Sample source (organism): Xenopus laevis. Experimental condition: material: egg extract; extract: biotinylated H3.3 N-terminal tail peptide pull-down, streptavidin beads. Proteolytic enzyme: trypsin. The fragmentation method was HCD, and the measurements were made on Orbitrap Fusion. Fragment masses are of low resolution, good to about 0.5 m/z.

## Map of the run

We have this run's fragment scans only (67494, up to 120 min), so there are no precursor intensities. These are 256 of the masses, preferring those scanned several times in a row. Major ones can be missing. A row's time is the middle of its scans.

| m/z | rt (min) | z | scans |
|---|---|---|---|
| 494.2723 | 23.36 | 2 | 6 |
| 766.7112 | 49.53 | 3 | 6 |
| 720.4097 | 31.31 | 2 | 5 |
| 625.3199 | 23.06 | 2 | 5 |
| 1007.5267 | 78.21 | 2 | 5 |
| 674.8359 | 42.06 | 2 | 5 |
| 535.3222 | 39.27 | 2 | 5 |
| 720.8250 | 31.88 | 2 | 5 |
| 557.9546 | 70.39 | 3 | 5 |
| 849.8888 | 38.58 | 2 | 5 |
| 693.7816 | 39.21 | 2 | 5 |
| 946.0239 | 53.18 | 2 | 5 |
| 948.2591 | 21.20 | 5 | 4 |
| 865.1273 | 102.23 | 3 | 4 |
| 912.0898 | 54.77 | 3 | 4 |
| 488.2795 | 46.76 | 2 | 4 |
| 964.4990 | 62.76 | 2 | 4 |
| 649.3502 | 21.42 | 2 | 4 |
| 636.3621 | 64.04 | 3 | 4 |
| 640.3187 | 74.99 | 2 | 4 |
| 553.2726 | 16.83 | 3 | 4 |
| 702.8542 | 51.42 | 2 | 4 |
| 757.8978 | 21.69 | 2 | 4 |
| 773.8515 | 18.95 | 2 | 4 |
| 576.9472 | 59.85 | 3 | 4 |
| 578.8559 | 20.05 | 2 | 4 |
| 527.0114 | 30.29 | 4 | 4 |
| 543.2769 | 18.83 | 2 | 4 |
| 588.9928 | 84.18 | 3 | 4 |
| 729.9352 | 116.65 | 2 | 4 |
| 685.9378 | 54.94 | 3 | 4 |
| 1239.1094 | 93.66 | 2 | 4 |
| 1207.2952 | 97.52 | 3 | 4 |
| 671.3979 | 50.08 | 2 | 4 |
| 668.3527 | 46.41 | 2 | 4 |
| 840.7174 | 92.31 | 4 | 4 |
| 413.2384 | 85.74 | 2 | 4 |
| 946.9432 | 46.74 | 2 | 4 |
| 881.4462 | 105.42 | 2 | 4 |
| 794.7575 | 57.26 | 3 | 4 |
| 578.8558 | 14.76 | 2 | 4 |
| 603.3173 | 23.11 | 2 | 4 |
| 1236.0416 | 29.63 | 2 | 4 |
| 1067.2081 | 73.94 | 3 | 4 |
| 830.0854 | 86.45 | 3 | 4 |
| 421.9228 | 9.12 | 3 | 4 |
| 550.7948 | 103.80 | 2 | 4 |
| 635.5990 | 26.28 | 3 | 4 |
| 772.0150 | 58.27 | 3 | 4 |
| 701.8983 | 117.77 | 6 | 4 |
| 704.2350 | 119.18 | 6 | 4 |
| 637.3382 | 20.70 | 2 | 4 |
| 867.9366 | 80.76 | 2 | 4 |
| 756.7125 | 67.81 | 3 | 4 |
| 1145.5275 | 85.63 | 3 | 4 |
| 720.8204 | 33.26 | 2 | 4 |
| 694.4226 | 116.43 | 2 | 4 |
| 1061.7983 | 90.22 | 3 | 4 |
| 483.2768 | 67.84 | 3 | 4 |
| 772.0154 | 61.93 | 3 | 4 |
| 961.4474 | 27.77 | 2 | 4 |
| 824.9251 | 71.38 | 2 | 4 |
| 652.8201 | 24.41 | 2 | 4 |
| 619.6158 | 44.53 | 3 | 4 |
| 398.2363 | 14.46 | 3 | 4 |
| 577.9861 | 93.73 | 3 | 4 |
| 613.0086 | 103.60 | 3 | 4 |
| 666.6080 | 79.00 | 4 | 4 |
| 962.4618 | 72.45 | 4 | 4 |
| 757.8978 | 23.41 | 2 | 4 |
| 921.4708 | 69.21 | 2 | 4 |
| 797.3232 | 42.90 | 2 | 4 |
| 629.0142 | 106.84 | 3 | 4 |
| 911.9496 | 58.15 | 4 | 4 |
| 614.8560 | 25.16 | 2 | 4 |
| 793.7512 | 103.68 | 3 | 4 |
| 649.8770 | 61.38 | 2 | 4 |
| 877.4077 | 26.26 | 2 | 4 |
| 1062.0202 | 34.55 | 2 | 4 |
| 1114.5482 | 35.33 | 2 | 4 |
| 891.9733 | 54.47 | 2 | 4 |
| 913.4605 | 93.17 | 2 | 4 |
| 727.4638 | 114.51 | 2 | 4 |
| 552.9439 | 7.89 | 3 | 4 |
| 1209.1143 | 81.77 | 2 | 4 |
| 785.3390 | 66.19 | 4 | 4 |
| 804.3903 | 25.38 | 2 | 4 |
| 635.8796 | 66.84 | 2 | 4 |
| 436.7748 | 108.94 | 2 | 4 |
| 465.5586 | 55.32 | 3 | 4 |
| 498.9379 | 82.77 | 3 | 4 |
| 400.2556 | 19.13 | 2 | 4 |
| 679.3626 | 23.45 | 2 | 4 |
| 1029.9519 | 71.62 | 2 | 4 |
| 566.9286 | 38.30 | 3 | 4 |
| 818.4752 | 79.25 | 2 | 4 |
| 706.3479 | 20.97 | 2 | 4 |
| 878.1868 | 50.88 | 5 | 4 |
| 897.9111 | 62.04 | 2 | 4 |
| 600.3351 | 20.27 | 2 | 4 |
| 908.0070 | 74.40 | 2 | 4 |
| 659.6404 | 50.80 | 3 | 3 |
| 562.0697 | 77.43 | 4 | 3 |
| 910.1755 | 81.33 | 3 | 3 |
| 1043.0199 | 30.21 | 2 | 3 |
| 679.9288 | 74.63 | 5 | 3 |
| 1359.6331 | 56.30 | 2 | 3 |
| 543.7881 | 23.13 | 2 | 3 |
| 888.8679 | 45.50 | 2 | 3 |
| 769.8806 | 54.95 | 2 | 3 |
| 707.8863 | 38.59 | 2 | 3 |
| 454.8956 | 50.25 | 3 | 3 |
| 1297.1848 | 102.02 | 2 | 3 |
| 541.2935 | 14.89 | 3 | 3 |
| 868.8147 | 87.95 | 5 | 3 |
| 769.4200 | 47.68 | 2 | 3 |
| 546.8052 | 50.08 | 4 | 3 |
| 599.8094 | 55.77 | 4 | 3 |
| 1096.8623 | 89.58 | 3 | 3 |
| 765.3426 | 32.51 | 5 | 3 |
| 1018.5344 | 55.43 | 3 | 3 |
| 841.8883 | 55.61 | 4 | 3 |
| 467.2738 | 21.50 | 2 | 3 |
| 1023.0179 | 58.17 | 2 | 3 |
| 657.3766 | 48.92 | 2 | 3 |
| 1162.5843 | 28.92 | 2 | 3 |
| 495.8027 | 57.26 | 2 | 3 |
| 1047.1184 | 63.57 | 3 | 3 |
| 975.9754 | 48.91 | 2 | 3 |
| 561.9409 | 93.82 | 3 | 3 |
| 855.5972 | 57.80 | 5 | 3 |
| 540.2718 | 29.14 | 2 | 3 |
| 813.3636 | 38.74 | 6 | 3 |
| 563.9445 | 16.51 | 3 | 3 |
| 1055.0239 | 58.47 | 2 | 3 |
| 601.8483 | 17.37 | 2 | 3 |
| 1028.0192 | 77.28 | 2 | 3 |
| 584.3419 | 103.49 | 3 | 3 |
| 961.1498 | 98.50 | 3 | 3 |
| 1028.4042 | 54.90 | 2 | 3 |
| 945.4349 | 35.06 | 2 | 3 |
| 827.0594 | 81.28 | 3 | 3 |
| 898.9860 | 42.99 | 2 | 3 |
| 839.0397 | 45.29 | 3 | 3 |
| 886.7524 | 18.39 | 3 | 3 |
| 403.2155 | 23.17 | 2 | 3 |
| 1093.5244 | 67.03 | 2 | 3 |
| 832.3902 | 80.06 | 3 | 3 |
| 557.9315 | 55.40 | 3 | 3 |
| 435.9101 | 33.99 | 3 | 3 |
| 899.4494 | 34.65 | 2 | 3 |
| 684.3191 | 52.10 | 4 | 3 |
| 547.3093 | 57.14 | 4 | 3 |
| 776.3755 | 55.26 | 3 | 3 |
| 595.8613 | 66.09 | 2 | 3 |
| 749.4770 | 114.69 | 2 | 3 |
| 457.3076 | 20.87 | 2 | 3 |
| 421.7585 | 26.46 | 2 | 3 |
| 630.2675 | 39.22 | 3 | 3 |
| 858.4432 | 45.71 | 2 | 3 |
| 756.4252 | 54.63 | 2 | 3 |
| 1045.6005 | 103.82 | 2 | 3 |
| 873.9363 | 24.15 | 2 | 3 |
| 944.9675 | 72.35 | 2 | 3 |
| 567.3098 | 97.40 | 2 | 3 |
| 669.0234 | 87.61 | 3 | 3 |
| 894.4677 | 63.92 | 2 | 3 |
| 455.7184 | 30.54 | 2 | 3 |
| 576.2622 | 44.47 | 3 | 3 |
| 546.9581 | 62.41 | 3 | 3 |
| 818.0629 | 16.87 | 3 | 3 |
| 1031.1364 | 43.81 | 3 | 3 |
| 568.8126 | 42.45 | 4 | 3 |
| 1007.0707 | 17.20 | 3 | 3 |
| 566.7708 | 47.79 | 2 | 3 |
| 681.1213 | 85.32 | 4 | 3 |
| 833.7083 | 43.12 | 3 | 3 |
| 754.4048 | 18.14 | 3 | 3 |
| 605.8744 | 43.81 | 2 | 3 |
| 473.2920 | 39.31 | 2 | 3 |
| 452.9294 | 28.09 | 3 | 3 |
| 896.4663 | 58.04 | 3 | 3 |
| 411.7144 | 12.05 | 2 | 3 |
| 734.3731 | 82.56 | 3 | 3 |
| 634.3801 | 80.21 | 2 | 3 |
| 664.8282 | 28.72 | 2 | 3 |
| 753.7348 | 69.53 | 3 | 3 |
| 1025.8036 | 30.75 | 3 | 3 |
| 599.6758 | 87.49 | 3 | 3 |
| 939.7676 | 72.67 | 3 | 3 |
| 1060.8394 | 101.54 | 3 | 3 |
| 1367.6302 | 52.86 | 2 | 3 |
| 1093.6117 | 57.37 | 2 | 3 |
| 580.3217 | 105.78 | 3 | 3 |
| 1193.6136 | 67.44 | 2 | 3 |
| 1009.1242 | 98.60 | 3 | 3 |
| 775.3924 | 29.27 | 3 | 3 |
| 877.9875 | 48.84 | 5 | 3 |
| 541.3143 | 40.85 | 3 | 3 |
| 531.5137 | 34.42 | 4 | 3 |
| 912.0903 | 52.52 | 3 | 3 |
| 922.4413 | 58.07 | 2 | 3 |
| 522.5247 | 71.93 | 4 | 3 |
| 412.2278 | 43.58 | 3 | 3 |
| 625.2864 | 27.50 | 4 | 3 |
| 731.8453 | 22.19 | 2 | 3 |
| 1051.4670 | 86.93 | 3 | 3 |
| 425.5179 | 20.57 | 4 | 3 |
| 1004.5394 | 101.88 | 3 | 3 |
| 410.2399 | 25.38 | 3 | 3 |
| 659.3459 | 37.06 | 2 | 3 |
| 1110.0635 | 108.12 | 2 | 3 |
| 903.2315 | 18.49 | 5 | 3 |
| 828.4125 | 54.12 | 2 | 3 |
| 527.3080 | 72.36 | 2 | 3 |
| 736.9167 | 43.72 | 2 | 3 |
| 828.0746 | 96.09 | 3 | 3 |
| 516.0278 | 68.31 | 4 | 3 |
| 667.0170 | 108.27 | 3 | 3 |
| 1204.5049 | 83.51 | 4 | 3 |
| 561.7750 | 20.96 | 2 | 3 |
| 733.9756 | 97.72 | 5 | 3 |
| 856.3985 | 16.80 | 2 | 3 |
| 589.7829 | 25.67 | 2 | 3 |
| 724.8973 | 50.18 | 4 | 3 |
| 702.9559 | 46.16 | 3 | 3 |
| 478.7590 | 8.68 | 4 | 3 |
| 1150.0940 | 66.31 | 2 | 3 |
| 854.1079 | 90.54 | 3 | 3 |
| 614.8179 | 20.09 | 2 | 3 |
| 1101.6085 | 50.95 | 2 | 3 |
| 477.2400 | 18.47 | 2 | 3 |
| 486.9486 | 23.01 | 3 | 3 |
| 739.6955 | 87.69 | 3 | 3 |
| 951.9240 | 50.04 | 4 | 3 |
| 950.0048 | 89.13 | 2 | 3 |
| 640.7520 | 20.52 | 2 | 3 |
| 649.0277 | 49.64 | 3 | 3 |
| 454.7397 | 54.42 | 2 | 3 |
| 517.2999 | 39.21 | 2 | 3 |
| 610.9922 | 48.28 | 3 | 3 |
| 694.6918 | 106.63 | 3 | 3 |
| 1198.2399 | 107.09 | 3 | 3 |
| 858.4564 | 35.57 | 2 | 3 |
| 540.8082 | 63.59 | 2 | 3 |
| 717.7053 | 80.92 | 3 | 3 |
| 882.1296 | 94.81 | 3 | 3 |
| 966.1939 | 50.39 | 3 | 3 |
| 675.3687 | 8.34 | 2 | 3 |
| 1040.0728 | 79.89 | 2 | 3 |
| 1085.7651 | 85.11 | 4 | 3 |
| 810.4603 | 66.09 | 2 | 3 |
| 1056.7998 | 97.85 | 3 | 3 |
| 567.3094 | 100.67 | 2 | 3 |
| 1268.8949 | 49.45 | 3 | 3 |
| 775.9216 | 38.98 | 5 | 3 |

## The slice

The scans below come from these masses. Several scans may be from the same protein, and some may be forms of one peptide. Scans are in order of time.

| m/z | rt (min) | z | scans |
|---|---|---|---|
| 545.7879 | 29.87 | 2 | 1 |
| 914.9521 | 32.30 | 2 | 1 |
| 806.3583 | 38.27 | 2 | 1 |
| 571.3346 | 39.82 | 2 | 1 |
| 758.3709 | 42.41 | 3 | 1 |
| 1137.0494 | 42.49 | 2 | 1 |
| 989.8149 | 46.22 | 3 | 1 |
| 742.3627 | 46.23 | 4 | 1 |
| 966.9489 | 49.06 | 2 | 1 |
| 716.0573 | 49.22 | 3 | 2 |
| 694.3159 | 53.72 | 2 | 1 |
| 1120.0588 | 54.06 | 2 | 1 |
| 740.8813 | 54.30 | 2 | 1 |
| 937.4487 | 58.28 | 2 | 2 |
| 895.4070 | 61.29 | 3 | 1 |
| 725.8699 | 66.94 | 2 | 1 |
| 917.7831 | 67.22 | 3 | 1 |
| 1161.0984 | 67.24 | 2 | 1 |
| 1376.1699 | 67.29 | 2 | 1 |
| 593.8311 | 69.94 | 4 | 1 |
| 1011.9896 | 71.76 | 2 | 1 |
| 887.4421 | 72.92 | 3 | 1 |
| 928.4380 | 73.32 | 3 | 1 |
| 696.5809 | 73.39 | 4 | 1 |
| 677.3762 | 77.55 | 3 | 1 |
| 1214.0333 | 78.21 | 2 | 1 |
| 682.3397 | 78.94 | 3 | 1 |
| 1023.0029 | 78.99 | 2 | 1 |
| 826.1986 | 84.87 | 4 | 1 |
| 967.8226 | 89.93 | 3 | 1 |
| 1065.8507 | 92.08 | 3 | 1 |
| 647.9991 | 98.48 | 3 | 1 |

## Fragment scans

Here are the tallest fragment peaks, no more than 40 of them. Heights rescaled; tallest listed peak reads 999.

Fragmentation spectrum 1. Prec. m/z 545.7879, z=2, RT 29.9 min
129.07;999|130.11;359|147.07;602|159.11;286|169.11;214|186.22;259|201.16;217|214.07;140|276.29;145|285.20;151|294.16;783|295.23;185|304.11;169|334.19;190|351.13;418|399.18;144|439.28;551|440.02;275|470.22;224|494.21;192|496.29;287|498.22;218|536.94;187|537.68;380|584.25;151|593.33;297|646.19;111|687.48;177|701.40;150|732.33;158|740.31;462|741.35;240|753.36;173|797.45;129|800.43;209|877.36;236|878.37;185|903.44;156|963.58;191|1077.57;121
Candidate: VNHFVAEFK [0.99]
Protein: Heat shock 70 kDa protein (hspa8.L, Q7ZTK6)
Fragment assignments: y1 (147.07) | y2 (294.16) | y4 (494.21) | y5 (593.33) | y6 (740.31) | y7 (877.36) | y7^2 (439.28) | y8^2 (496.29) | b2 (214.07) | b3 (351.13) | b4 (498.22) | b7 (797.45) | b7^2 (399.18) | y1-H2O (129.07) | b3-NH3 (334.19) | a2 (186.22) | a4 (470.22) | precursor-H2O^2 (536.94) | precursor-NH3^2 (537.68) | y6 isotope (741.35)

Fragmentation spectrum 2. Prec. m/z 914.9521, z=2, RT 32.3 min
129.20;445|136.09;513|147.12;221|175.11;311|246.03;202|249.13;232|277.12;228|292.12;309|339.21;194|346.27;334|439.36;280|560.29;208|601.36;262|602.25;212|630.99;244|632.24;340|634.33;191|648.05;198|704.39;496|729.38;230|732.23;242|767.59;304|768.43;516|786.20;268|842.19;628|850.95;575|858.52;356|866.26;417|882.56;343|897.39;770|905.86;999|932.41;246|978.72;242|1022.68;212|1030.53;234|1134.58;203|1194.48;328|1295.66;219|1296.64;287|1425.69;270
Candidate: IYQETDFEVNDKTVK [0.99]
Protein: Zinc finger FYVE domain-containing protein (zfyve16.L, A0A1L8I1V2)
Fragment assignments: y1 (147.12) | y2 (246.03) | y6 (704.39) | y8 (932.41) | y10 (1194.48) | y11 (1295.66) | y14^2 (858.52) | b2 (277.12) | b7 (897.39) | b14^2 (842.19) | y1-H2O (129.20) | b6-H2O (732.23) | a2 (249.13) | precursor-H2O^2 (905.86) | imm(Y) (136.09)

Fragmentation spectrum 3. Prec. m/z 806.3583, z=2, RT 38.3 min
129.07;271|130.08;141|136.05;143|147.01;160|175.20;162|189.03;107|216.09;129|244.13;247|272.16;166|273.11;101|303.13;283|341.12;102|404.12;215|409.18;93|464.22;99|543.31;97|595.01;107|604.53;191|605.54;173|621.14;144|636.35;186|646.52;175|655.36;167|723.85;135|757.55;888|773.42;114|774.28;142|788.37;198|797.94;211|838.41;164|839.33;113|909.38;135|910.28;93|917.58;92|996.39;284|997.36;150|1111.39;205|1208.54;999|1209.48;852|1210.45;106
Candidate: MGNTPDSASDNLSFR [0.99]
Protein: Inactive C-alpha-formylglycine-generating enzyme 2 (sumf2.L, A0A1L8HG58)
Fragment assignments: y1 (175.20) | y3 (409.18) | y5 (636.35) | y7 (838.41) | y8 (909.38) | y9 (996.39) | y10 (1111.39) | y11 (1208.54) | y12^2 (655.36) | b2 (189.03) | b3 (303.13) | b4 (404.12) | b8 (774.28) | y7 isotope (839.33) | y8 isotope (910.28) | y9 isotope (997.36) | y11 isotope (1209.48)

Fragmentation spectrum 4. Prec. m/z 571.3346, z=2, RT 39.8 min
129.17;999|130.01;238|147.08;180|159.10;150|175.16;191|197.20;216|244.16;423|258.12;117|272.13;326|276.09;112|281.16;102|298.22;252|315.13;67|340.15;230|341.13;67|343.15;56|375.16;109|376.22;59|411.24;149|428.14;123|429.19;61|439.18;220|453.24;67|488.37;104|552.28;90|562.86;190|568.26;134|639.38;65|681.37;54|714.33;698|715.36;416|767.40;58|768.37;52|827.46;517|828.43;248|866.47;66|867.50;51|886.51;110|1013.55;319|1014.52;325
Candidate: KWLPELVEK [0.99]
Protein: Methylmalonate-semialdehyde/malonate-semialdehyde dehydrogenase [acylating], mitochondrial (aldh6a1.L, Q2VPL8)
Fragment assignments: y1 (147.08) | y2 (276.09) | y3 (375.16) | y4 (488.37) | y6 (714.33) | y7 (827.46) | y8 (1013.55) | b2 (315.13) | b3 (428.14) | b6 (767.40) | b7 (866.47) | y1-H2O (129.17) | y2-H2O (258.12) | b2-NH3 (298.22) | b3-NH3 (411.24) | imm(W) (159.10) | y6 isotope (715.36) | y7 isotope (828.43)

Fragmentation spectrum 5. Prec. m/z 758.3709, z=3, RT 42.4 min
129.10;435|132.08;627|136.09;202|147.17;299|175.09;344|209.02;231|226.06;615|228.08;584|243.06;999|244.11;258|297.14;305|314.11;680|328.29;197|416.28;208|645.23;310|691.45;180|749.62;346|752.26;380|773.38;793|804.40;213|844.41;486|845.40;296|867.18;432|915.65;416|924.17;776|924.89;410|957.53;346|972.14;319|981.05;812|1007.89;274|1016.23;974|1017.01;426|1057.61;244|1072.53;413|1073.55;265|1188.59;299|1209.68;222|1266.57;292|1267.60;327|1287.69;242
Candidate: NQALNTDSYGHDLASAQALQR [0.99]
Protein: Spectrin alpha chain, non-erythrocytic 1 isoform X5 (sptan1.L, A0A8J1LHS5)
Fragment assignments: y1 (175.09) | y3 (416.28) | y7 (773.38) | y8 (844.41) | y9 (957.53) | y10 (1072.53) | y11 (1209.68) | y12 (1266.57) | y16^2 (867.18) | y17^2 (924.17) | y19^2 (1016.23) | b2 (243.06) | b3 (314.11) | b2-NH3 (226.06) | precursor-H2O^3 (752.26) | imm(Y) (136.09) | y8 isotope (845.40) | y10 isotope (1073.55)

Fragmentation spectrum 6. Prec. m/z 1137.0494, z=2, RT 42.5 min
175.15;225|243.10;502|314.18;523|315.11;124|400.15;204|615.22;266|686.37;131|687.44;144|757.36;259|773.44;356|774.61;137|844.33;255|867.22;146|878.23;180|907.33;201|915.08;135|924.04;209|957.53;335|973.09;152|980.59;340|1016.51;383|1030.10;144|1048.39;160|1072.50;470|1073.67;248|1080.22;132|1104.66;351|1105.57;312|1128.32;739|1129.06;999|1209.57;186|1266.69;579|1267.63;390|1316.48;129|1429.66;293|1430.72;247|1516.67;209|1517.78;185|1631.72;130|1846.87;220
The same neutral mass as scan 5, at another charge and at about the same time. Shared peaks include scan 5's y1, y7, y9, y10, y11, y12, y16^2 and y17^2.
Candidate: NQALNTDSYGHDLASAQALQR [0.99]
Protein: Spectrin alpha chain, non-erythrocytic 1 isoform X5 (sptan1.L, A0A8J1LHS5)
Fragment assignments: y1 (175.15) | y5 (615.22) | y6 (686.37) | y7 (773.44) | y9 (957.53) | y10 (1072.50) | y11 (1209.57) | y12 (1266.69) | y14 (1516.67) | y15 (1631.72) | y16^2 (867.22) | y17 (1846.87) | y17^2 (924.04) | y18^2 (980.59) | y20^2 (1080.22) | b2 (243.10) | b3 (314.18) | b7 (757.36) | b8 (844.33) | b12 (1316.48) | y17-H2O^2 (915.08) | y13 or b13 (1429.66) | precursor-H2O^2 (1128.32) | y7 isotope (774.61) | y10 isotope (1073.67) | y12 isotope (1267.63) | y14 isotope (1517.78)

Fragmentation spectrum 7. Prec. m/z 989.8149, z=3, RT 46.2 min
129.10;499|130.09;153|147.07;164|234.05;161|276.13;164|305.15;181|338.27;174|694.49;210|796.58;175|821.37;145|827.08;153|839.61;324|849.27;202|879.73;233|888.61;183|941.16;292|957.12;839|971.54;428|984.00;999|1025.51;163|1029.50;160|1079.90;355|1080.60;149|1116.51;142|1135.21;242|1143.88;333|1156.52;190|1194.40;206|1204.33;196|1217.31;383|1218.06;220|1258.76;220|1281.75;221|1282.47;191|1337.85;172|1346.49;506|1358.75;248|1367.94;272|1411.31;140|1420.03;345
Candidate: KFEEFQTDLAAHEERVNEVNQFASK as its M+1 isotope [0.70]; or KFEEFQTDLAAHEERVN[+0.9840]EVNQFASK [0.20]
Protein: Spectrin alpha chain, non-erythrocytic 1 isoform X5 (sptan1.L, A0A8J1LHS5)
Fragment assignments, assuming the first: y1 (147.07) | y2 (234.05) | y3 (305.15) | y6 (694.49) | y15^2 (879.73) | y17^2 (971.54) | y18^2 (1029.50) | y19^2 (1079.90) | y20^2 (1143.88) | y21^2 (1217.31) | y22^2 (1281.75) | y23^2 (1346.49) | y24^2 (1420.03) | b2 (276.13) | b8 (1025.51) | b20^2 (1194.40) | b20^3 (796.58) | y1-H2O (129.10) | b16-H2O^2 (957.12)

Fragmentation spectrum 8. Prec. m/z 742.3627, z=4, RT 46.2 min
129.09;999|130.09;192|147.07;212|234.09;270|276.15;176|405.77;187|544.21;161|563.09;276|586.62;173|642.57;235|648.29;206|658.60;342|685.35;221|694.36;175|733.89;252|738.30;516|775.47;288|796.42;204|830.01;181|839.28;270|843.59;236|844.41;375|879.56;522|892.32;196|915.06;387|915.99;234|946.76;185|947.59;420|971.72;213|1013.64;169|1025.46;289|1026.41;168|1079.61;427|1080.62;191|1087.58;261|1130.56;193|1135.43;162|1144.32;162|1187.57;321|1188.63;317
Candidate: KFEEFQTDLAAHEERVNEVNQFASK [0.99]
Protein: Spectrin alpha chain, non-erythrocytic 1 isoform X5 (sptan1.L, A0A8J1LHS5)
Fragment assignments: y1 (147.07) | y2 (234.09) | y6 (694.36) | y10 (1135.43) | y14^2 (844.41) | y15^2 (879.56) | y15^3 (586.62) | y16^2 (915.06) | y17^2 (971.72) | y17^3 (648.29) | y19^2 (1079.61) | y24^3 (946.76) | b2 (276.15) | b8 (1025.46) | b18^2 (1087.58) | b20^3 (796.42) | b21^3 (839.28) | y1-H2O (129.09) | y14^3 or y5-NH3 (563.09) | y13^2 or y7-H2O (775.47) | b8 isotope (1026.41)

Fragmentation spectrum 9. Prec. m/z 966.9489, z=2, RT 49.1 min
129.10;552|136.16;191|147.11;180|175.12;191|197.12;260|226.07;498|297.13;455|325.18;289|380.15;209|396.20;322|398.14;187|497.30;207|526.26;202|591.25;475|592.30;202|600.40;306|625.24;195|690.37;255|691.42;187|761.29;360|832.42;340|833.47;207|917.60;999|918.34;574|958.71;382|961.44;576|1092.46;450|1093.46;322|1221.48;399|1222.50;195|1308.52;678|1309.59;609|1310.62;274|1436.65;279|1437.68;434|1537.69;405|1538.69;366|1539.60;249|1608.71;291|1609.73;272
Candidate: VPQATQSEMEAAVNACQR [0.99]
Protein: Methylmalonate-semialdehyde/malonate-semialdehyde dehydrogenase [acylating], mitochondrial (aldh6a1.L, Q2VPL8)
Fragment assignments: y1 (175.12) | y5 (591.25) | y6 (690.37) | y7 (761.29) | y8 (832.42) | y9 (961.44) | y10 (1092.46) | y11 (1221.48) | y12 (1308.52) | y13 (1436.65) | y14 (1537.69) | y15 (1608.71) | y17^2 (917.60) | b2 (197.12) | b3 (325.18) | b4 (396.20) | b5 (497.30) | b6 (625.24) | a3 (297.13) | y5 isotope (592.30) | y8 isotope (833.47) | y10 isotope (1093.46) | y11 isotope (1222.50) | y12 isotope (1309.59) | y14 isotope (1538.69) | y15 isotope (1609.73)

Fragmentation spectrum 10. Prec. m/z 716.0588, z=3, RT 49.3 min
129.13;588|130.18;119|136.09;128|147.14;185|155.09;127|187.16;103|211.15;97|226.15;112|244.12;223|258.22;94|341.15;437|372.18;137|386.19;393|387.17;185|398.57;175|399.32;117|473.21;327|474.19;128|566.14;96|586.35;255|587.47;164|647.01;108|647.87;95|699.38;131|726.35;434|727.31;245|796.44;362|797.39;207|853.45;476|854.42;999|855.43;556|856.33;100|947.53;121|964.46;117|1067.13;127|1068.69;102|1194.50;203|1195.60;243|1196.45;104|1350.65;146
Candidate: LRVNAGDQPGADVGPLISPAAK [0.99]
Protein: Methylmalonate-semialdehyde/malonate-semialdehyde dehydrogenase [acylating], mitochondrial (aldh6a1.L, Q2VPL8)
Fragment assignments: y1 (147.14) | y4 (386.19) | y5 (473.21) | y6 (586.35) | y7 (699.38) | y8 (796.44) | y9 (853.45) | y13 (1195.60) | y14^2 (647.01) | b7 (726.35) | b8 (854.42) | b12 (1194.50) | b14 (1350.65) | y1-H2O (129.13) | a3 (341.15) | b2^2 or y3-H2O^2 (136.09) | y5 isotope (474.19) | b7 isotope (727.31) | y8 isotope (797.39) | b8 isotope (855.43) | y13 isotope (1196.45)

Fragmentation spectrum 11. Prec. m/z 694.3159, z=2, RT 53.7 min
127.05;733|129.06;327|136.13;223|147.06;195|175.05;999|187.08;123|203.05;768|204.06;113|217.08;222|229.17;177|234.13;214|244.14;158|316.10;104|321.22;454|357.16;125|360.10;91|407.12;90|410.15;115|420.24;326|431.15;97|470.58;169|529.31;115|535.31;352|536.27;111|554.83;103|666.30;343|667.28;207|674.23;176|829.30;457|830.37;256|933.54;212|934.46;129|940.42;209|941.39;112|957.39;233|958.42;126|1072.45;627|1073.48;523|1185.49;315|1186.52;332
Candidate: AMLDQYMDVSSK [0.99]
Protein: LOC495359 protein (sf3a3.S, Q5U561)
Fragment assignments: y1 (147.06) | y2 (234.13) | y3 (321.22) | y4 (420.24) | y5 (535.31) | y6 (666.30) | y7 (829.30) | y8 (957.39) | y9 (1072.45) | y10 (1185.49) | b2 (203.05) | b3 (316.10) | b4 (431.15) | y1-H2O (129.06) | y2-NH3 (217.08) | y8-NH3 (940.42) | a2 (175.05) | imm(Y) (136.13) | y5 isotope (536.27) | y7 isotope (830.37) | y8-NH3 isotope (941.39) | y8 isotope (958.42) | y9 isotope (1073.48)

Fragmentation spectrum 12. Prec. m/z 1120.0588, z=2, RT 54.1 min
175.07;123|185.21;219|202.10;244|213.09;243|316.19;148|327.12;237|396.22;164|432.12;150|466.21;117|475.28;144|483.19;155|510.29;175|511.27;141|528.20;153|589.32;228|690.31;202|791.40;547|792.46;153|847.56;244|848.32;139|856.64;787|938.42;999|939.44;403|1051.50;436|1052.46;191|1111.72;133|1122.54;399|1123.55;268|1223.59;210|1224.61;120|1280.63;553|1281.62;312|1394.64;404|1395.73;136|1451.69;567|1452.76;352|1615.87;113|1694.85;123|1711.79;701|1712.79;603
Candidate: IVNSNPYGNGTAIFTTNGATAR [0.99]
Protein: Methylmalonate-semialdehyde/malonate-semialdehyde dehydrogenase [acylating], mitochondrial (aldh6a1.L, Q2VPL8)
Fragment assignments: y1 (175.07) | y5 (475.28) | y6 (589.32) | y7 (690.31) | y8 (791.40) | y9 (938.42) | y10 (1051.50) | y11 (1122.54) | y12 (1223.59) | y13 (1280.63) | y14 (1394.64) | y15 (1451.69) | y17 (1711.79) | y17^2 (856.64) | b2 (213.09) | b3 (327.12) | b5 (528.20) | y17-NH3 (1694.85) | y17-H2O^2 (847.56) | b4-H2O (396.22) | b5-H2O (510.29) | a2 (185.21) | y8 isotope (792.46) | y9 isotope (939.44) | y10 isotope (1052.46) | y11 isotope (1123.55) | y12 isotope (1224.61) | y13 isotope (1281.62) | y14 isotope (1395.73) | y15 isotope (1452.76) | y17 isotope (1712.79)

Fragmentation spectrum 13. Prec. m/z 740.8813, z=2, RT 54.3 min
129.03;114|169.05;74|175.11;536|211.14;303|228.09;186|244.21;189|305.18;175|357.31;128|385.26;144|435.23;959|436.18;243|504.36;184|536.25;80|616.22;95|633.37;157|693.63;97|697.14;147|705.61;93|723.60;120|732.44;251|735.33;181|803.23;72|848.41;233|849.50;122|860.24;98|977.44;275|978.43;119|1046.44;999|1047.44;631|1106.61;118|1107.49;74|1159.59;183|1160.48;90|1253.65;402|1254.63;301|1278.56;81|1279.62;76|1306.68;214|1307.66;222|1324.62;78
Candidate: ARFEELNADLFR [0.99]
Protein: Heat shock 70 kDa protein (hspa8.L, Q7ZTK6)
Fragment assignments: y1 (175.11) | y3 (435.23) | y6 (735.33) | y7 (848.41) | y8 (977.44) | y9 (1106.61) | y10 (1253.65) | y11^2 (705.61) | b2 (228.09) | b4 (504.36) | b5 (633.37) | b9 (1046.44) | b10 (1159.59) | b11 (1306.68) | y2-NH3 (305.18) | b2-NH3 (211.14) | b3-H2O (357.31) | b5-NH3 (616.22) | y3 isotope (436.18) | y7 isotope (849.50) | y8 isotope (978.43) | b9 isotope (1047.44) | y9 isotope (1107.49) | b10 isotope (1160.48) | y10 isotope (1254.63)

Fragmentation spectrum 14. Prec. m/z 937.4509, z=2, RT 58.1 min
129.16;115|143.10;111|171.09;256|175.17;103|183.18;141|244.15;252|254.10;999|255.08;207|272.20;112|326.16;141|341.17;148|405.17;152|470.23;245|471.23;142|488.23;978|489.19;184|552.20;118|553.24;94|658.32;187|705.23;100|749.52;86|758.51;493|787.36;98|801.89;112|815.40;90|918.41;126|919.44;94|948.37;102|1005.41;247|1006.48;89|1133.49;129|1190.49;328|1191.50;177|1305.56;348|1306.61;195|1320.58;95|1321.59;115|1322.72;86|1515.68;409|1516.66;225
Candidate: GITSPIDGQSMEGIPSER [0.99]
Protein: Zinc finger FYVE domain-containing protein (zfyve16.L, A0A1L8I1V2)
Fragment assignments: y1 (175.17) | y4 (488.23) | y6 (658.32) | y7 (787.36) | y8 (918.41) | y9 (1005.41) | y10 (1133.49) | y11 (1190.49) | y12 (1305.56) | y14 (1515.68) | y14^2 (758.51) | y15^2 (801.89) | b2 (171.09) | b3 (272.20) | y4-H2O (470.23) | y14-H2O^2 (749.52) | b3-H2O (254.10) | b4-H2O (341.17) | a2 (143.10) | a3 (244.15) | y4 isotope (489.19) | y8 isotope (919.44) | y9 isotope (1006.48) | y11 isotope (1191.50) | y12 isotope (1306.61) | y14 isotope (1516.66)

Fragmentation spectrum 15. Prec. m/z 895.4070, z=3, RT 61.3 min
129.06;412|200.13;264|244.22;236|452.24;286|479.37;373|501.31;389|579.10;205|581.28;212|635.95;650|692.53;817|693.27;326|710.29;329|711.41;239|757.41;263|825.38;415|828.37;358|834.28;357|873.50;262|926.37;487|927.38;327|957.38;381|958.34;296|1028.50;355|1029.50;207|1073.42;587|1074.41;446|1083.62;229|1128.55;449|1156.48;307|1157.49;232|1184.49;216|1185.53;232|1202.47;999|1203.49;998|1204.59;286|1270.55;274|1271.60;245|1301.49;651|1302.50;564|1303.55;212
Candidate: TRENPTEEAQNLVEFTDEEGYGR [0.99]
Protein: LOC495359 protein (sf3a3.S, Q5U561)
Fragment assignments: y4 (452.24) | y5 (581.28) | y6 (710.29) | y7 (825.38) | y8 (926.37) | y9 (1073.42) | y10 (1202.47) | y11 (1301.49) | b4 (501.31) | b7 (828.37) | b8 (957.38) | b8^2 (479.37) | b9 (1028.50) | b10 (1156.48) | b10^2 (579.10) | b11 (1270.55) | b11^2 (635.95) | b12^2 (692.53) | y6-NH3 (693.27) | y10-H2O (1184.49) | y10-NH3 (1185.53) | y19-H2O^2 (1083.62) | a10 (1128.55) | y8 isotope (927.38) | b8 isotope (958.34) | b9 isotope (1029.50) | y9 isotope (1074.41) | b10 isotope (1157.49) | b11 isotope (1271.60) | y11 isotope (1302.50)

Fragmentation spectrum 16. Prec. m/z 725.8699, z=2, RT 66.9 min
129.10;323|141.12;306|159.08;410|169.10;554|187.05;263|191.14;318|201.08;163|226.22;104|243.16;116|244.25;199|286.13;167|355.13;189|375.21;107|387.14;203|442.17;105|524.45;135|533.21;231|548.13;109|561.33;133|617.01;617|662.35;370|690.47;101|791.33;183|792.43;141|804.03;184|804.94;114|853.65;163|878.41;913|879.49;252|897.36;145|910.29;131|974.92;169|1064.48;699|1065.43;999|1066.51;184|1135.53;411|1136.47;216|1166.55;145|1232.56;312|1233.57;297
Candidate: AFPAWSETSVLSR [0.99]
Protein: a variant or close relative of Methylmalonate-semialdehyde/malonate-semialdehyde dehydrogenase [acylating], mitochondrial (aldh6a1.L, Q2VPL8)
Fragment assignments: y3 (375.21) | y5 (561.33) | y6 (662.35) | y7 (791.33) | y8 (878.41) | y9 (1064.48) | y9^2 (533.21) | y10 (1135.53) | y11 (1232.56) | y11^2 (617.01) | y12^2 (690.47) | b4 (387.14) | b2-H2O (201.08) | a2 (191.14) | imm(W) (159.08) | y8 isotope (879.49) | y10 isotope (1136.47) | y11 isotope (1233.57)

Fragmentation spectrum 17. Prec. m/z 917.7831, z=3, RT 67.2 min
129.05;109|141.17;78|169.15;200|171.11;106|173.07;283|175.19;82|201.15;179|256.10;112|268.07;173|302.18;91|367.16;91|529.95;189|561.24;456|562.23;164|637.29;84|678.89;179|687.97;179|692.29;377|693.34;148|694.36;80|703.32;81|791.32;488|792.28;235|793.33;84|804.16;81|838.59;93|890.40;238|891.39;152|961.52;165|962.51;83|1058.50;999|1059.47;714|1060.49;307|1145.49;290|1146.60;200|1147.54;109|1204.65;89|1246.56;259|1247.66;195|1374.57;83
Candidate: TVTSQWKEEDSTLTSPAVVMPTMGR [0.99]
Protein: Methylmalonate-semialdehyde/malonate-semialdehyde dehydrogenase [acylating], mitochondrial (aldh6a1.L, Q2VPL8)
Fragment assignments: y1 (175.19) | y5 (561.24) | y6 (692.29) | y7 (791.32) | y8 (890.40) | y9 (961.52) | y10 (1058.50) | y10^2 (529.95) | y11 (1145.49) | y12 (1246.56) | b2 (201.15) | b3 (302.18) | b6 (703.32) | b10 (1204.65) | b14^2 (804.16) | b12-H2O (1374.57) | b12-H2O^2 (687.97) | b15-H2O^2 (838.59) | a2 (173.07) | y5 isotope (562.23) | y6 isotope (693.34) | y7 isotope (792.28) | y8 isotope (891.39) | y9 isotope (962.51) | y10 isotope (1059.47) | y11 isotope (1146.60) | y12 isotope (1247.66)

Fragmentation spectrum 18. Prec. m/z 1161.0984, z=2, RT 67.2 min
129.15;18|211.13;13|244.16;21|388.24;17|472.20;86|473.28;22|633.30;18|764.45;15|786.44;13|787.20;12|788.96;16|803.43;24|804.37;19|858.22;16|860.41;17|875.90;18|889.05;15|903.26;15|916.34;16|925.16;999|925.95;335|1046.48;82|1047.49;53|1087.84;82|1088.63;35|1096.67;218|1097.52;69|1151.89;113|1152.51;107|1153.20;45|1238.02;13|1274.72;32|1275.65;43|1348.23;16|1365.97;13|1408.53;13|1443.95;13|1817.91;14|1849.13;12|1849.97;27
Candidate: ARFEELNADLFRGTLDPVEK as its M+1 isotope [0.35]
Protein: Heat shock 70 kDa protein (hspa8.L, Q7ZTK6), if the peptide is right
Fragment assignments: y4 (472.20) | y11 (1274.72) | b5 (633.30) | b7 (860.41) | b9 (1046.48) | b16^2 (925.16) | b19^2 (1087.84) | b2-NH3 (211.13) | precursor-H2O^2 (1151.89) | precursor-NH3^2 (1152.51) | y4 isotope (473.28) | b9 isotope (1047.49)

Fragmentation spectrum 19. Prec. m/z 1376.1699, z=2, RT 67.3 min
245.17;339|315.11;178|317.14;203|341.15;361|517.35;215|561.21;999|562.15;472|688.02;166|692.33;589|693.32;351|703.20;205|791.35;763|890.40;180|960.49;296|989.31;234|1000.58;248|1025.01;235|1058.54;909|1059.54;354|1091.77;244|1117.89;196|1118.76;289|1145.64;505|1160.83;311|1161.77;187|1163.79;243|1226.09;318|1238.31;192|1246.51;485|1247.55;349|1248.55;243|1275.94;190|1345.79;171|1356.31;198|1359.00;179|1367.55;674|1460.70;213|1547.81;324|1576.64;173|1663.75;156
The same neutral mass as scan 17, at another charge and at about the same time. Shared peaks include scan 17's b6, y5, y6, y7, y8, y10, y11 and y12.
Candidate: TVTSQWKEEDSTLTSPAVVMPTMGR [0.99]
Protein: Methylmalonate-semialdehyde/malonate-semialdehyde dehydrogenase [acylating], mitochondrial (aldh6a1.L, Q2VPL8)
Fragment assignments: y5 (561.21) | y6 (692.33) | y7 (791.35) | y8 (890.40) | y10 (1058.54) | y11 (1145.64) | y12 (1246.51) | y14 (1460.70) | y15 (1547.81) | y19^2 (1025.01) | b5 (517.35) | b6 (703.20) | b8 (960.49) | b12-H2O^2 (688.02) | precursor-H2O^2 (1367.55) | y5 isotope (562.15) | y10 isotope (1059.54) | y12 isotope (1247.55)

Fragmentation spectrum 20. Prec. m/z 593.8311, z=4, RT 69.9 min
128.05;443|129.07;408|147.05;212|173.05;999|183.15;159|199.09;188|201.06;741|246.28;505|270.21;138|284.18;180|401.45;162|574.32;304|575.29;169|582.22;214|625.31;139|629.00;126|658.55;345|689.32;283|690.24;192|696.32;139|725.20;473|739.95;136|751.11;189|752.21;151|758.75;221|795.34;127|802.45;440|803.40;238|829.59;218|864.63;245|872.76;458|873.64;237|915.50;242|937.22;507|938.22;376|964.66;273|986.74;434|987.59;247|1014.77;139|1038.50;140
Candidate: VTSLVESGVKEGASLLLDGRDVK [0.99]
Protein: Methylmalonate-semialdehyde/malonate-semialdehyde dehydrogenase [acylating], mitochondrial (aldh6a1.L, Q2VPL8)
Fragment assignments: y1 (147.05) | y2 (246.28) | y5 (574.32) | y6 (689.32) | y7 (802.45) | y8 (915.50) | y14^2 (751.11) | y17^2 (872.76) | y17^3 (582.22) | y18^2 (937.22) | y18^3 (625.31) | y19^2 (986.74) | y22^3 (758.75) | b2 (201.06) | b2-H2O (183.15) | b3-H2O (270.21) | a2 (173.05) | y7 isotope (803.40)

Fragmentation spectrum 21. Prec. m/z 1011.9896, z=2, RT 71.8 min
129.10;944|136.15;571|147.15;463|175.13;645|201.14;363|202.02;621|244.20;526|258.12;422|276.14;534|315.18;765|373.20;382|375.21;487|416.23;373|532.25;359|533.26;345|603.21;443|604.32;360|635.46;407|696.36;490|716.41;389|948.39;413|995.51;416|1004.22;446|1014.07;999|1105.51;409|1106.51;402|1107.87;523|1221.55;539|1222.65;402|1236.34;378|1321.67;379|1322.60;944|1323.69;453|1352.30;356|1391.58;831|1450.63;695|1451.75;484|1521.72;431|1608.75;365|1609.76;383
Candidate: NSLTSAQTDFNQLAELDR [0.99]
Protein: a variant or close relative of Spectrin alpha chain, non-erythrocytic 1 isoform X5 (sptan1.L, A0A8J1LHS5)
Fragment assignments: y1 (175.13) | y4 (532.25) | y5 (603.21) | y6 (716.41) | y9 (1105.51) | y11 (1321.67) | b2 (202.02) | b3 (315.18) | b4 (416.23)

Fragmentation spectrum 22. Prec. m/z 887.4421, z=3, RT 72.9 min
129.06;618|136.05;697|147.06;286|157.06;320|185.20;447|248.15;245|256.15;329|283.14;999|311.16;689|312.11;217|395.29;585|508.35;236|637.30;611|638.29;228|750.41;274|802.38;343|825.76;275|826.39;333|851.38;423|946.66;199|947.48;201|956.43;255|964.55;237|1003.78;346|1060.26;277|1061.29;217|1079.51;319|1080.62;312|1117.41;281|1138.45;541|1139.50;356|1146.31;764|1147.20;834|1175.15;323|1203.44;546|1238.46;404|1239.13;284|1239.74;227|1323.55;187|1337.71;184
Candidate: YFVARPGAFEQANEDLTNQIFTK as its M+1 isotope [0.80]; or YFVARPGAFEQAN[+0.9840]EDLTNQIFTK [0.10]
Protein: MGC68514 protein (tprg1.L, Q6P416)
Fragment assignments, assuming the first: y1 (147.06) | y2 (248.15) | y3 (395.29) | y4 (508.35) | y6 (750.41) | y7 (851.38) | y8 (964.55) | y9 (1079.51) | y14^2 (826.39) | y21^2 (1175.15) | b2 (311.16) | b5 (637.30) | b10 (1138.45) | b12 (1337.71) | y1-H2O (129.06) | y8-NH3 (947.48) | y22-H2O^2 (1239.74) | b17-H2O^2 (946.66) | a2 (283.14) | imm(Y) (136.05) | b5 isotope (638.29) | b10 isotope (1139.50)

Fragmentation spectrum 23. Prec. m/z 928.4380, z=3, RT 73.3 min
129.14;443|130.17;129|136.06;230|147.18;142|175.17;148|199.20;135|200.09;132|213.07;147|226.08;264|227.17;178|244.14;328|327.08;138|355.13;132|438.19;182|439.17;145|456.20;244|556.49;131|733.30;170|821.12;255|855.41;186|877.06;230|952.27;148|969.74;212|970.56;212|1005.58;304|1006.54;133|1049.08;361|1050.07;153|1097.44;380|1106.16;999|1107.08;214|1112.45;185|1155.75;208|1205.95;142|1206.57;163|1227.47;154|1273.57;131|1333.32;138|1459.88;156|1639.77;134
Candidate: ENETVNSAWLLAEVDHWNNEKER [0.99]
Protein: MGC68514 protein (tprg1.L, Q6P416)
Fragment assignments: y1 (175.17) | y8 (1112.45) | y9 (1227.47) | y13 (1639.77) | y14^2 (877.06) | y15^2 (969.74) | y16^2 (1005.58) | y17^2 (1049.08) | y18^2 (1106.16) | y19^2 (1155.75) | y20^2 (1206.57) | b2 (244.14) | b2-H2O (226.08) | b3-H2O (355.13) | b4-H2O (456.20) | y18-H2O^2 or y18-NH3^2 (1097.44)

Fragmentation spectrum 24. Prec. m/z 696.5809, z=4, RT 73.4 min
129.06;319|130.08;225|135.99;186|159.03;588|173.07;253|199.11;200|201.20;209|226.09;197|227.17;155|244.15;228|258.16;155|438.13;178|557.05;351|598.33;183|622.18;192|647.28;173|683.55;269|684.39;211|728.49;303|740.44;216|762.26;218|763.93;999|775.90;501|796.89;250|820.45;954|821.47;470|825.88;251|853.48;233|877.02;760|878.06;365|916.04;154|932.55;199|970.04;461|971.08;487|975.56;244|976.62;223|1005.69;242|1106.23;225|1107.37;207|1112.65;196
Same neutral mass as scan 23, at another charge and at about the same time. The peaks in common include that scan's b2, y8, y14^2, y15^2, y16^2 and y18^2.
Candidate: ENETVNSAWLLAEVDHWNNEKER [0.99]
Protein: MGC68514 protein (tprg1.L, Q6P416)
Fragment assignments: y7 (975.56) | y8 (1112.65) | y8^2 (557.05) | y11^2 (728.49) | y12^2 (763.93) | y13^2 (820.45) | y14^2 (877.02) | y15^2 (970.04) | y15^3 (647.28) | y16^2 (1005.69) | y18^2 (1106.23) | b2 (244.15) | b2-H2O (226.09) | imm(W) (159.03)

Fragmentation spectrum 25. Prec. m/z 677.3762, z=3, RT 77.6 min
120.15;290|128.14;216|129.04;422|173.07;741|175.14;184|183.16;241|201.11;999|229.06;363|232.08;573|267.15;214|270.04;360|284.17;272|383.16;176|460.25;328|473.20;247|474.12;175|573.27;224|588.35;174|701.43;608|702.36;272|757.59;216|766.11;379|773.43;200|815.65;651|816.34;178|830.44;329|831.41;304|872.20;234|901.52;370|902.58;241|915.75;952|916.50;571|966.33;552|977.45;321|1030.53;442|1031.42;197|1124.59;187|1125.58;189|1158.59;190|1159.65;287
Against scan 20, this peptide measures about 342.19 Da lighter. Shared peaks include scan 20's b2. Shifted by that mass, divided by the ion's charge: scan 20's y5 to 232.08 (y2 here), y7 to 460.25 (y4 here), y8 to 573.27 (y5 here), y17^2 to 701.43 (y14^2 here), y18^2 to 766.11 (y15^2 here).
Candidate: VTSLVESGVKEGASLLLDGR [0.99]
Protein: Methylmalonate-semialdehyde/malonate-semialdehyde dehydrogenase [acylating], mitochondrial (aldh6a1.L, Q2VPL8)
Fragment assignments: y1 (175.14) | y2 (232.08) | y4 (460.25) | y5 (573.27) | y9 (901.52) | y10 (1030.53) | y11 (1158.59) | y14^2 (701.43) | y15^2 (766.11) | y16^2 (815.65) | y17^2 (872.20) | y18^2 (915.75) | y19^2 (966.33) | b2 (201.11) | b2-H2O (183.16) | b4-H2O (383.16) | a2 (173.07) | y7 or b8 (773.43) | y9 isotope (902.58) | y10 isotope (1031.42)

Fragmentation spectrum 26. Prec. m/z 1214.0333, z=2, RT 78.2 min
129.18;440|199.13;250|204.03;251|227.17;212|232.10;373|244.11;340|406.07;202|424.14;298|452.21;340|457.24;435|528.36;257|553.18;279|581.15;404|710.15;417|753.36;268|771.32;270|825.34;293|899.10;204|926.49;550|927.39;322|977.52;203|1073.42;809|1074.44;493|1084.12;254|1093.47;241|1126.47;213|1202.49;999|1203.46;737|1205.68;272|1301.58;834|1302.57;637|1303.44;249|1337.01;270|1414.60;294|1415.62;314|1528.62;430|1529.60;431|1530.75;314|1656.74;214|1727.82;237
Relative to scan 15, the neutral mass is about 257.15 Da lighter. Shared peaks include that scan's y4, y5, y6, y7, y8, y9, y10 and y11. Moved by the same mass: scan 15's b4 to 244.11 (b2 here), b9 to 771.32 (b7 here).
Candidate: ENPTEEAQNLVEFTDEEGYGR [0.99]
Protein: LOC495359 protein (sf3a3.S, Q5U561)
Fragment assignments: y2 (232.10) | y4 (452.21) | y5 (581.15) | y6 (710.15) | y7 (825.34) | y8 (926.49) | y9 (1073.42) | y10 (1202.49) | y11 (1301.58) | y12 (1414.60) | y13 (1528.62) | y14 (1656.74) | y15 (1727.82) | b2 (244.11) | b7 (771.32) | b10 (1126.47) | b2-NH3 (227.17) | b4-H2O (424.14) | b5-H2O (553.18) | b7-H2O (753.36) | y8 isotope (927.39) | y9 isotope (1074.44) | y10 isotope (1203.46) | y11 isotope (1302.57) | y12 isotope (1415.62) | y13 isotope (1529.60)

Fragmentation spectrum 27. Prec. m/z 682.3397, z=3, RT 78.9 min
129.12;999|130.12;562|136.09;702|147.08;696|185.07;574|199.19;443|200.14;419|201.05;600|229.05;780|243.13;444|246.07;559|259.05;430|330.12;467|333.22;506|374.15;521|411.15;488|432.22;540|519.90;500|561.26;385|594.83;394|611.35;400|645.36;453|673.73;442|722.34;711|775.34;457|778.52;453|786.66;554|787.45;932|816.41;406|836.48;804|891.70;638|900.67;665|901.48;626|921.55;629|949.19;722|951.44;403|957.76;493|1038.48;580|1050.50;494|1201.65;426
Candidate: MNQVEELYHNILEVGEK [0.99]
Protein: Spectrin alpha chain, non-erythrocytic 1 isoform X5 (sptan1.L, A0A8J1LHS5)
Fragment assignments: y1 (147.08) | y3 (333.22) | y4 (432.22) | y5 (561.26) | y7 (787.45) | y9 (1038.48) | y9^2 (519.90) | y10 (1201.65) | y12^2 (722.34) | y14^2 (836.48) | y15^2 (900.67) | y16^2 (957.76) | b2 (246.07) | b3 (374.15) | y1-H2O (129.12) | imm(Y) (136.09)

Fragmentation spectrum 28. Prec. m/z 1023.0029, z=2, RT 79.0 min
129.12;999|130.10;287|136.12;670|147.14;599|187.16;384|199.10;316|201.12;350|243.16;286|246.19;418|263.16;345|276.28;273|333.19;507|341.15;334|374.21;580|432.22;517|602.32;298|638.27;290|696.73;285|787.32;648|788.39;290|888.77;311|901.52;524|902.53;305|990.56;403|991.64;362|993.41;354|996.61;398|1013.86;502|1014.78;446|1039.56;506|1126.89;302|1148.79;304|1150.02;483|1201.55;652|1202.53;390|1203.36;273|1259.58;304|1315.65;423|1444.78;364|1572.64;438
Same neutral mass as scan 27, at another charge and at about the same time. Shared peaks include that scan's b2, b3, y1, y3, y4 and y10.
Candidate: MNQVEELYHNILEVGEK [0.99]
Protein: Spectrin alpha chain, non-erythrocytic 1 isoform X5 (sptan1.L, A0A8J1LHS5)
Fragment assignments: y1 (147.14) | y2 (276.28) | y3 (333.19) | y4 (432.22) | y8 (901.52) | y10 (1201.55) | y13 (1572.64) | b2 (246.19) | b3 (374.21) | b5 (602.32) | y1-H2O (129.12) | y7 or y13^2 (787.32) | precursor-H2O^2 (1013.86) | imm(Y) (136.12) | y8 isotope (902.53) | y10 isotope (1202.53)

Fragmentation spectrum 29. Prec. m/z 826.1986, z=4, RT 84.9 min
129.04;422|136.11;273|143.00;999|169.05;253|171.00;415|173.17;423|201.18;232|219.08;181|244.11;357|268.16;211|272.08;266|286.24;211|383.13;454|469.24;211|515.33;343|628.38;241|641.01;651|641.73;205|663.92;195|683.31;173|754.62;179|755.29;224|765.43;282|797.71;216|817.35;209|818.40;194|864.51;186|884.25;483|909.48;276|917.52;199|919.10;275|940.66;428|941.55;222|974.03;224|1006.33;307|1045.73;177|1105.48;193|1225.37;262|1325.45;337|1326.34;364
Candidate: AVDPVAVTVLQDNKELDVSSVQEVHLPSLAK as its M+1 isotope [0.90]
Protein: Zinc finger FYVE domain-containing protein (zfyve16.L, A0A1L8I1V2)
Fragment assignments: y5 (515.33) | y6 (628.38) | y7 (765.43) | y8 (864.51) | y22^2 (1225.37) | y22^3 (817.35) | y24^2 (1325.45) | y24^3 (884.25) | y26^3 (940.66) | y28^3 (1006.33) | b2 (171.00) | b3 (286.24) | b4 (383.13) | y1-H2O (129.04) | a2 (143.00)

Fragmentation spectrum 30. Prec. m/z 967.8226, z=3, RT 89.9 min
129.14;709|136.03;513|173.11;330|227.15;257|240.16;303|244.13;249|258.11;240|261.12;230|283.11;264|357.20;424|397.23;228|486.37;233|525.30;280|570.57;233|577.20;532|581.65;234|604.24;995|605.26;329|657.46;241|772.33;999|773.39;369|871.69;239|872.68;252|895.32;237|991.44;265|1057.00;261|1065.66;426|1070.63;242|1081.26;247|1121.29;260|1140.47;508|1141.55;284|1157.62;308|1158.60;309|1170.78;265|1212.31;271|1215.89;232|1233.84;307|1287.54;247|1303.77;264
Candidate: KTSEMPQGPLAYLEQASANIPAPMKQT [0.90]
Protein: Mediator of RNA polymerase II transcription subunit 28 (med28.L, A0A310U7F8)
Fragment assignments: y5 (604.24) | y7 (772.33) | y10 (1070.63) | y11 (1157.62) | b5 (577.20) | b11 (1140.47) | b20^2 (1065.66) | b16^2 or y16-H2O^2 (872.68) | b20-NH3^2 or b20-H2O^2 (1057.00) | imm(Y) (136.03) | y5 isotope (605.26) | b11 isotope (1141.55)

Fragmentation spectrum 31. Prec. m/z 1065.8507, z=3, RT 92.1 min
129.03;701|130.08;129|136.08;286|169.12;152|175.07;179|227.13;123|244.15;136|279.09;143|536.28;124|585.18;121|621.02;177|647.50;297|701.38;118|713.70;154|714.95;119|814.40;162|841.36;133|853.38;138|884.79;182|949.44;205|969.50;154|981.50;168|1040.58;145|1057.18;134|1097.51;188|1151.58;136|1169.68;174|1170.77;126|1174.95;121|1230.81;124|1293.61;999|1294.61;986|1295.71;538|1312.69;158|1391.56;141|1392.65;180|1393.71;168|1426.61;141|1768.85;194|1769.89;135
Candidate: VDVSLRPDSAEAADYDVVPVQQYGMAMLR [0.90]
Protein: G-patch domain and KOW motifs-containing protein (gpkow, Q6NU07)
Fragment assignments: y1 (175.07) | y7 (841.36) | y9 (1097.51) | y11 (1293.61) | y12 (1392.65) | b10 (1040.58) | b11^2 (585.18) | b12^2 (621.02) | b14 (1426.61) | b14^2 (713.70) | b16^2 (853.38) | b11-H2O (1151.58) | y11^2 or b13-H2O^2 (647.50) | b9 or y8 (969.50) | imm(Y) (136.08) | y11 isotope (1294.61) | y12 isotope (1393.71)

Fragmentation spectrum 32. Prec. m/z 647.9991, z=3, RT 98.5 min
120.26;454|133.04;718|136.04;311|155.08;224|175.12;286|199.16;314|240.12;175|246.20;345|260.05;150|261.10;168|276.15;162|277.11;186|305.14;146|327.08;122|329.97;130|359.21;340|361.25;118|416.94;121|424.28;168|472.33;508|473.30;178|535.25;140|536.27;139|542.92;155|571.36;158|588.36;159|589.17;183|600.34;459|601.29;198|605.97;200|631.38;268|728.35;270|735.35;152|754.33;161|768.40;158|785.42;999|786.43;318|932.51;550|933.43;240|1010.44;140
Candidate: TGTFQAFEQFGQQLLAR [0.99]
Protein: Spectrin alpha chain, non-erythrocytic 1 isoform X5 (sptan1.L, A0A8J1LHS5)
Fragment assignments: y1 (175.12) | y2 (246.20) | y3 (359.21) | y4 (472.33) | y5 (600.34) | y6 (728.35) | y7 (785.42) | y8 (932.51) | b3 (260.05) | b5 (535.25) | b9 (1010.44) | b6-NH3 (589.17) | b7-H2O (735.35) | y13^2 or y7-NH3 (768.40) | y4 isotope (473.30) | y5 isotope (601.29) | y7 isotope (786.43) | y8 isotope (933.43)

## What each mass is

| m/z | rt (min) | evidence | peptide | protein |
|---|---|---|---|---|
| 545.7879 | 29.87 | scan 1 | VNHFVAEFK | hspa8.L |
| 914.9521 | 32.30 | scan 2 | IYQETDFEVNDKTVK | zfyve16.L |
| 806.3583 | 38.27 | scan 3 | MGNTPDSASDNLSFR | sumf2.L |
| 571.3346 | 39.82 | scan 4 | KWLPELVEK | aldh6a1.L |
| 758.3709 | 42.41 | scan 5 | NQALNTDSYGHDLASAQALQR | sptan1.L |
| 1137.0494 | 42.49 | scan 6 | NQALNTDSYGHDLASAQALQR | sptan1.L |
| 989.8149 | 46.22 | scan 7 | KFEEFQTDLAAHEERVNEVNQFASK as its M+1 isotope (uncertain) | sptan1.L |
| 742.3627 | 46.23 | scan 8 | KFEEFQTDLAAHEERVNEVNQFASK | sptan1.L |
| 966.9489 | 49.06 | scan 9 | VPQATQSEMEAAVNACQR | aldh6a1.L |
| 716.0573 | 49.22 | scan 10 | LRVNAGDQPGADVGPLISPAAK | aldh6a1.L |
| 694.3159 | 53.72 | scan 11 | AMLDQYMDVSSK | sf3a3.S |
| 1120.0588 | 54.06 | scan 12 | IVNSNPYGNGTAIFTTNGATAR | aldh6a1.L |
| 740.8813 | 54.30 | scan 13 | ARFEELNADLFR | hspa8.L |
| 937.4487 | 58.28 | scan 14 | GITSPIDGQSMEGIPSER | zfyve16.L |
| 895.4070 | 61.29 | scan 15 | TRENPTEEAQNLVEFTDEEGYGR | sf3a3.S |
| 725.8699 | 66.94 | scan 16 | AFPAWSETSVLSR | a variant or close relative of aldh6a1.L |
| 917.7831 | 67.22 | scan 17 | TVTSQWKEEDSTLTSPAVVMPTMGR | aldh6a1.L |
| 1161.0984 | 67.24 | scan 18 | ARFEELNADLFRGTLDPVEK as its M+1 isotope (only a guess) | hspa8.L, if the peptide is right |
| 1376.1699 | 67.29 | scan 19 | TVTSQWKEEDSTLTSPAVVMPTMGR | aldh6a1.L |
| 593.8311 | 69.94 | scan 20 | VTSLVESGVKEGASLLLDGRDVK | aldh6a1.L |
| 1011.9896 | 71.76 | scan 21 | NSLTSAQTDFNQLAELDR | a variant or close relative of sptan1.L |
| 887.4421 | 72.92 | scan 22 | YFVARPGAFEQANEDLTNQIFTK as its M+1 isotope (modification uncertain) | tprg1.L |
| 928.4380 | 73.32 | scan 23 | ENETVNSAWLLAEVDHWNNEKER | tprg1.L |
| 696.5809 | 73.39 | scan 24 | ENETVNSAWLLAEVDHWNNEKER | tprg1.L |
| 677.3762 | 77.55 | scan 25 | VTSLVESGVKEGASLLLDGR | aldh6a1.L |
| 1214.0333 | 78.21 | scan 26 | ENPTEEAQNLVEFTDEEGYGR | sf3a3.S |
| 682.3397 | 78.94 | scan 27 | MNQVEELYHNILEVGEK | sptan1.L |
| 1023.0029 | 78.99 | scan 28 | MNQVEELYHNILEVGEK | sptan1.L |
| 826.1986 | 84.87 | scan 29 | AVDPVAVTVLQDNKELDVSSVQEVHLPSLAK as its M+1 isotope | zfyve16.L |
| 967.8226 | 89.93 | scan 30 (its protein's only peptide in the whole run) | KTSEMPQGPLAYLEQASANIPAPMKQT | med28.L (rests on one peptide) |
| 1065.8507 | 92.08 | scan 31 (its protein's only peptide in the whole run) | VDVSLRPDSAEAADYDVVPVQQYGMAMLR | gpkow (rests on one peptide) |
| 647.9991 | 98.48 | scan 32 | TGTFQAFEQFGQQLLAR | sptan1.L |

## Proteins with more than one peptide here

- Scans 1 and 13: 2 peptides of Heat shock 70 kDa protein (hspa8.L, Q7ZTK6). These scans cover residues 238-246 and 300-311 of its 646 residues. Scan 18 may belong here too.
- Scans 2, 14 and 29: 3 peptides of Zinc finger FYVE domain-containing protein (zfyve16.L, A0A1L8I1V2). These scans cover residues 382-412 and 1295-1327 of its 1439 residues.
- Scans 4, 9, 10, 12, 16, 17, 19, 20 and 25: 8 peptides of Methylmalonate-semialdehyde/malonate-semialdehyde dehydrogenase [acylating], mitochondrial (aldh6a1.L, Q2VPL8) or of its close relatives.
- Scans 5, 6, 7, 8, 21, 27, 28 and 32: 5 peptides of Spectrin alpha chain, non-erythrocytic 1 isoform X5 (sptan1.L, A0A8J1LHS5) or of its close relatives.
- Scans 11, 15 and 26: 3 peptides of LOC495359 protein (sf3a3.S, Q5U561). These scans cover residues 45-56 and 116-138 of its 501 residues.
- Scans 22, 23 and 24: 2 peptides of MGC68514 protein (tprg1.L, Q6P416). These scans cover residues 55-100 of its 264 residues.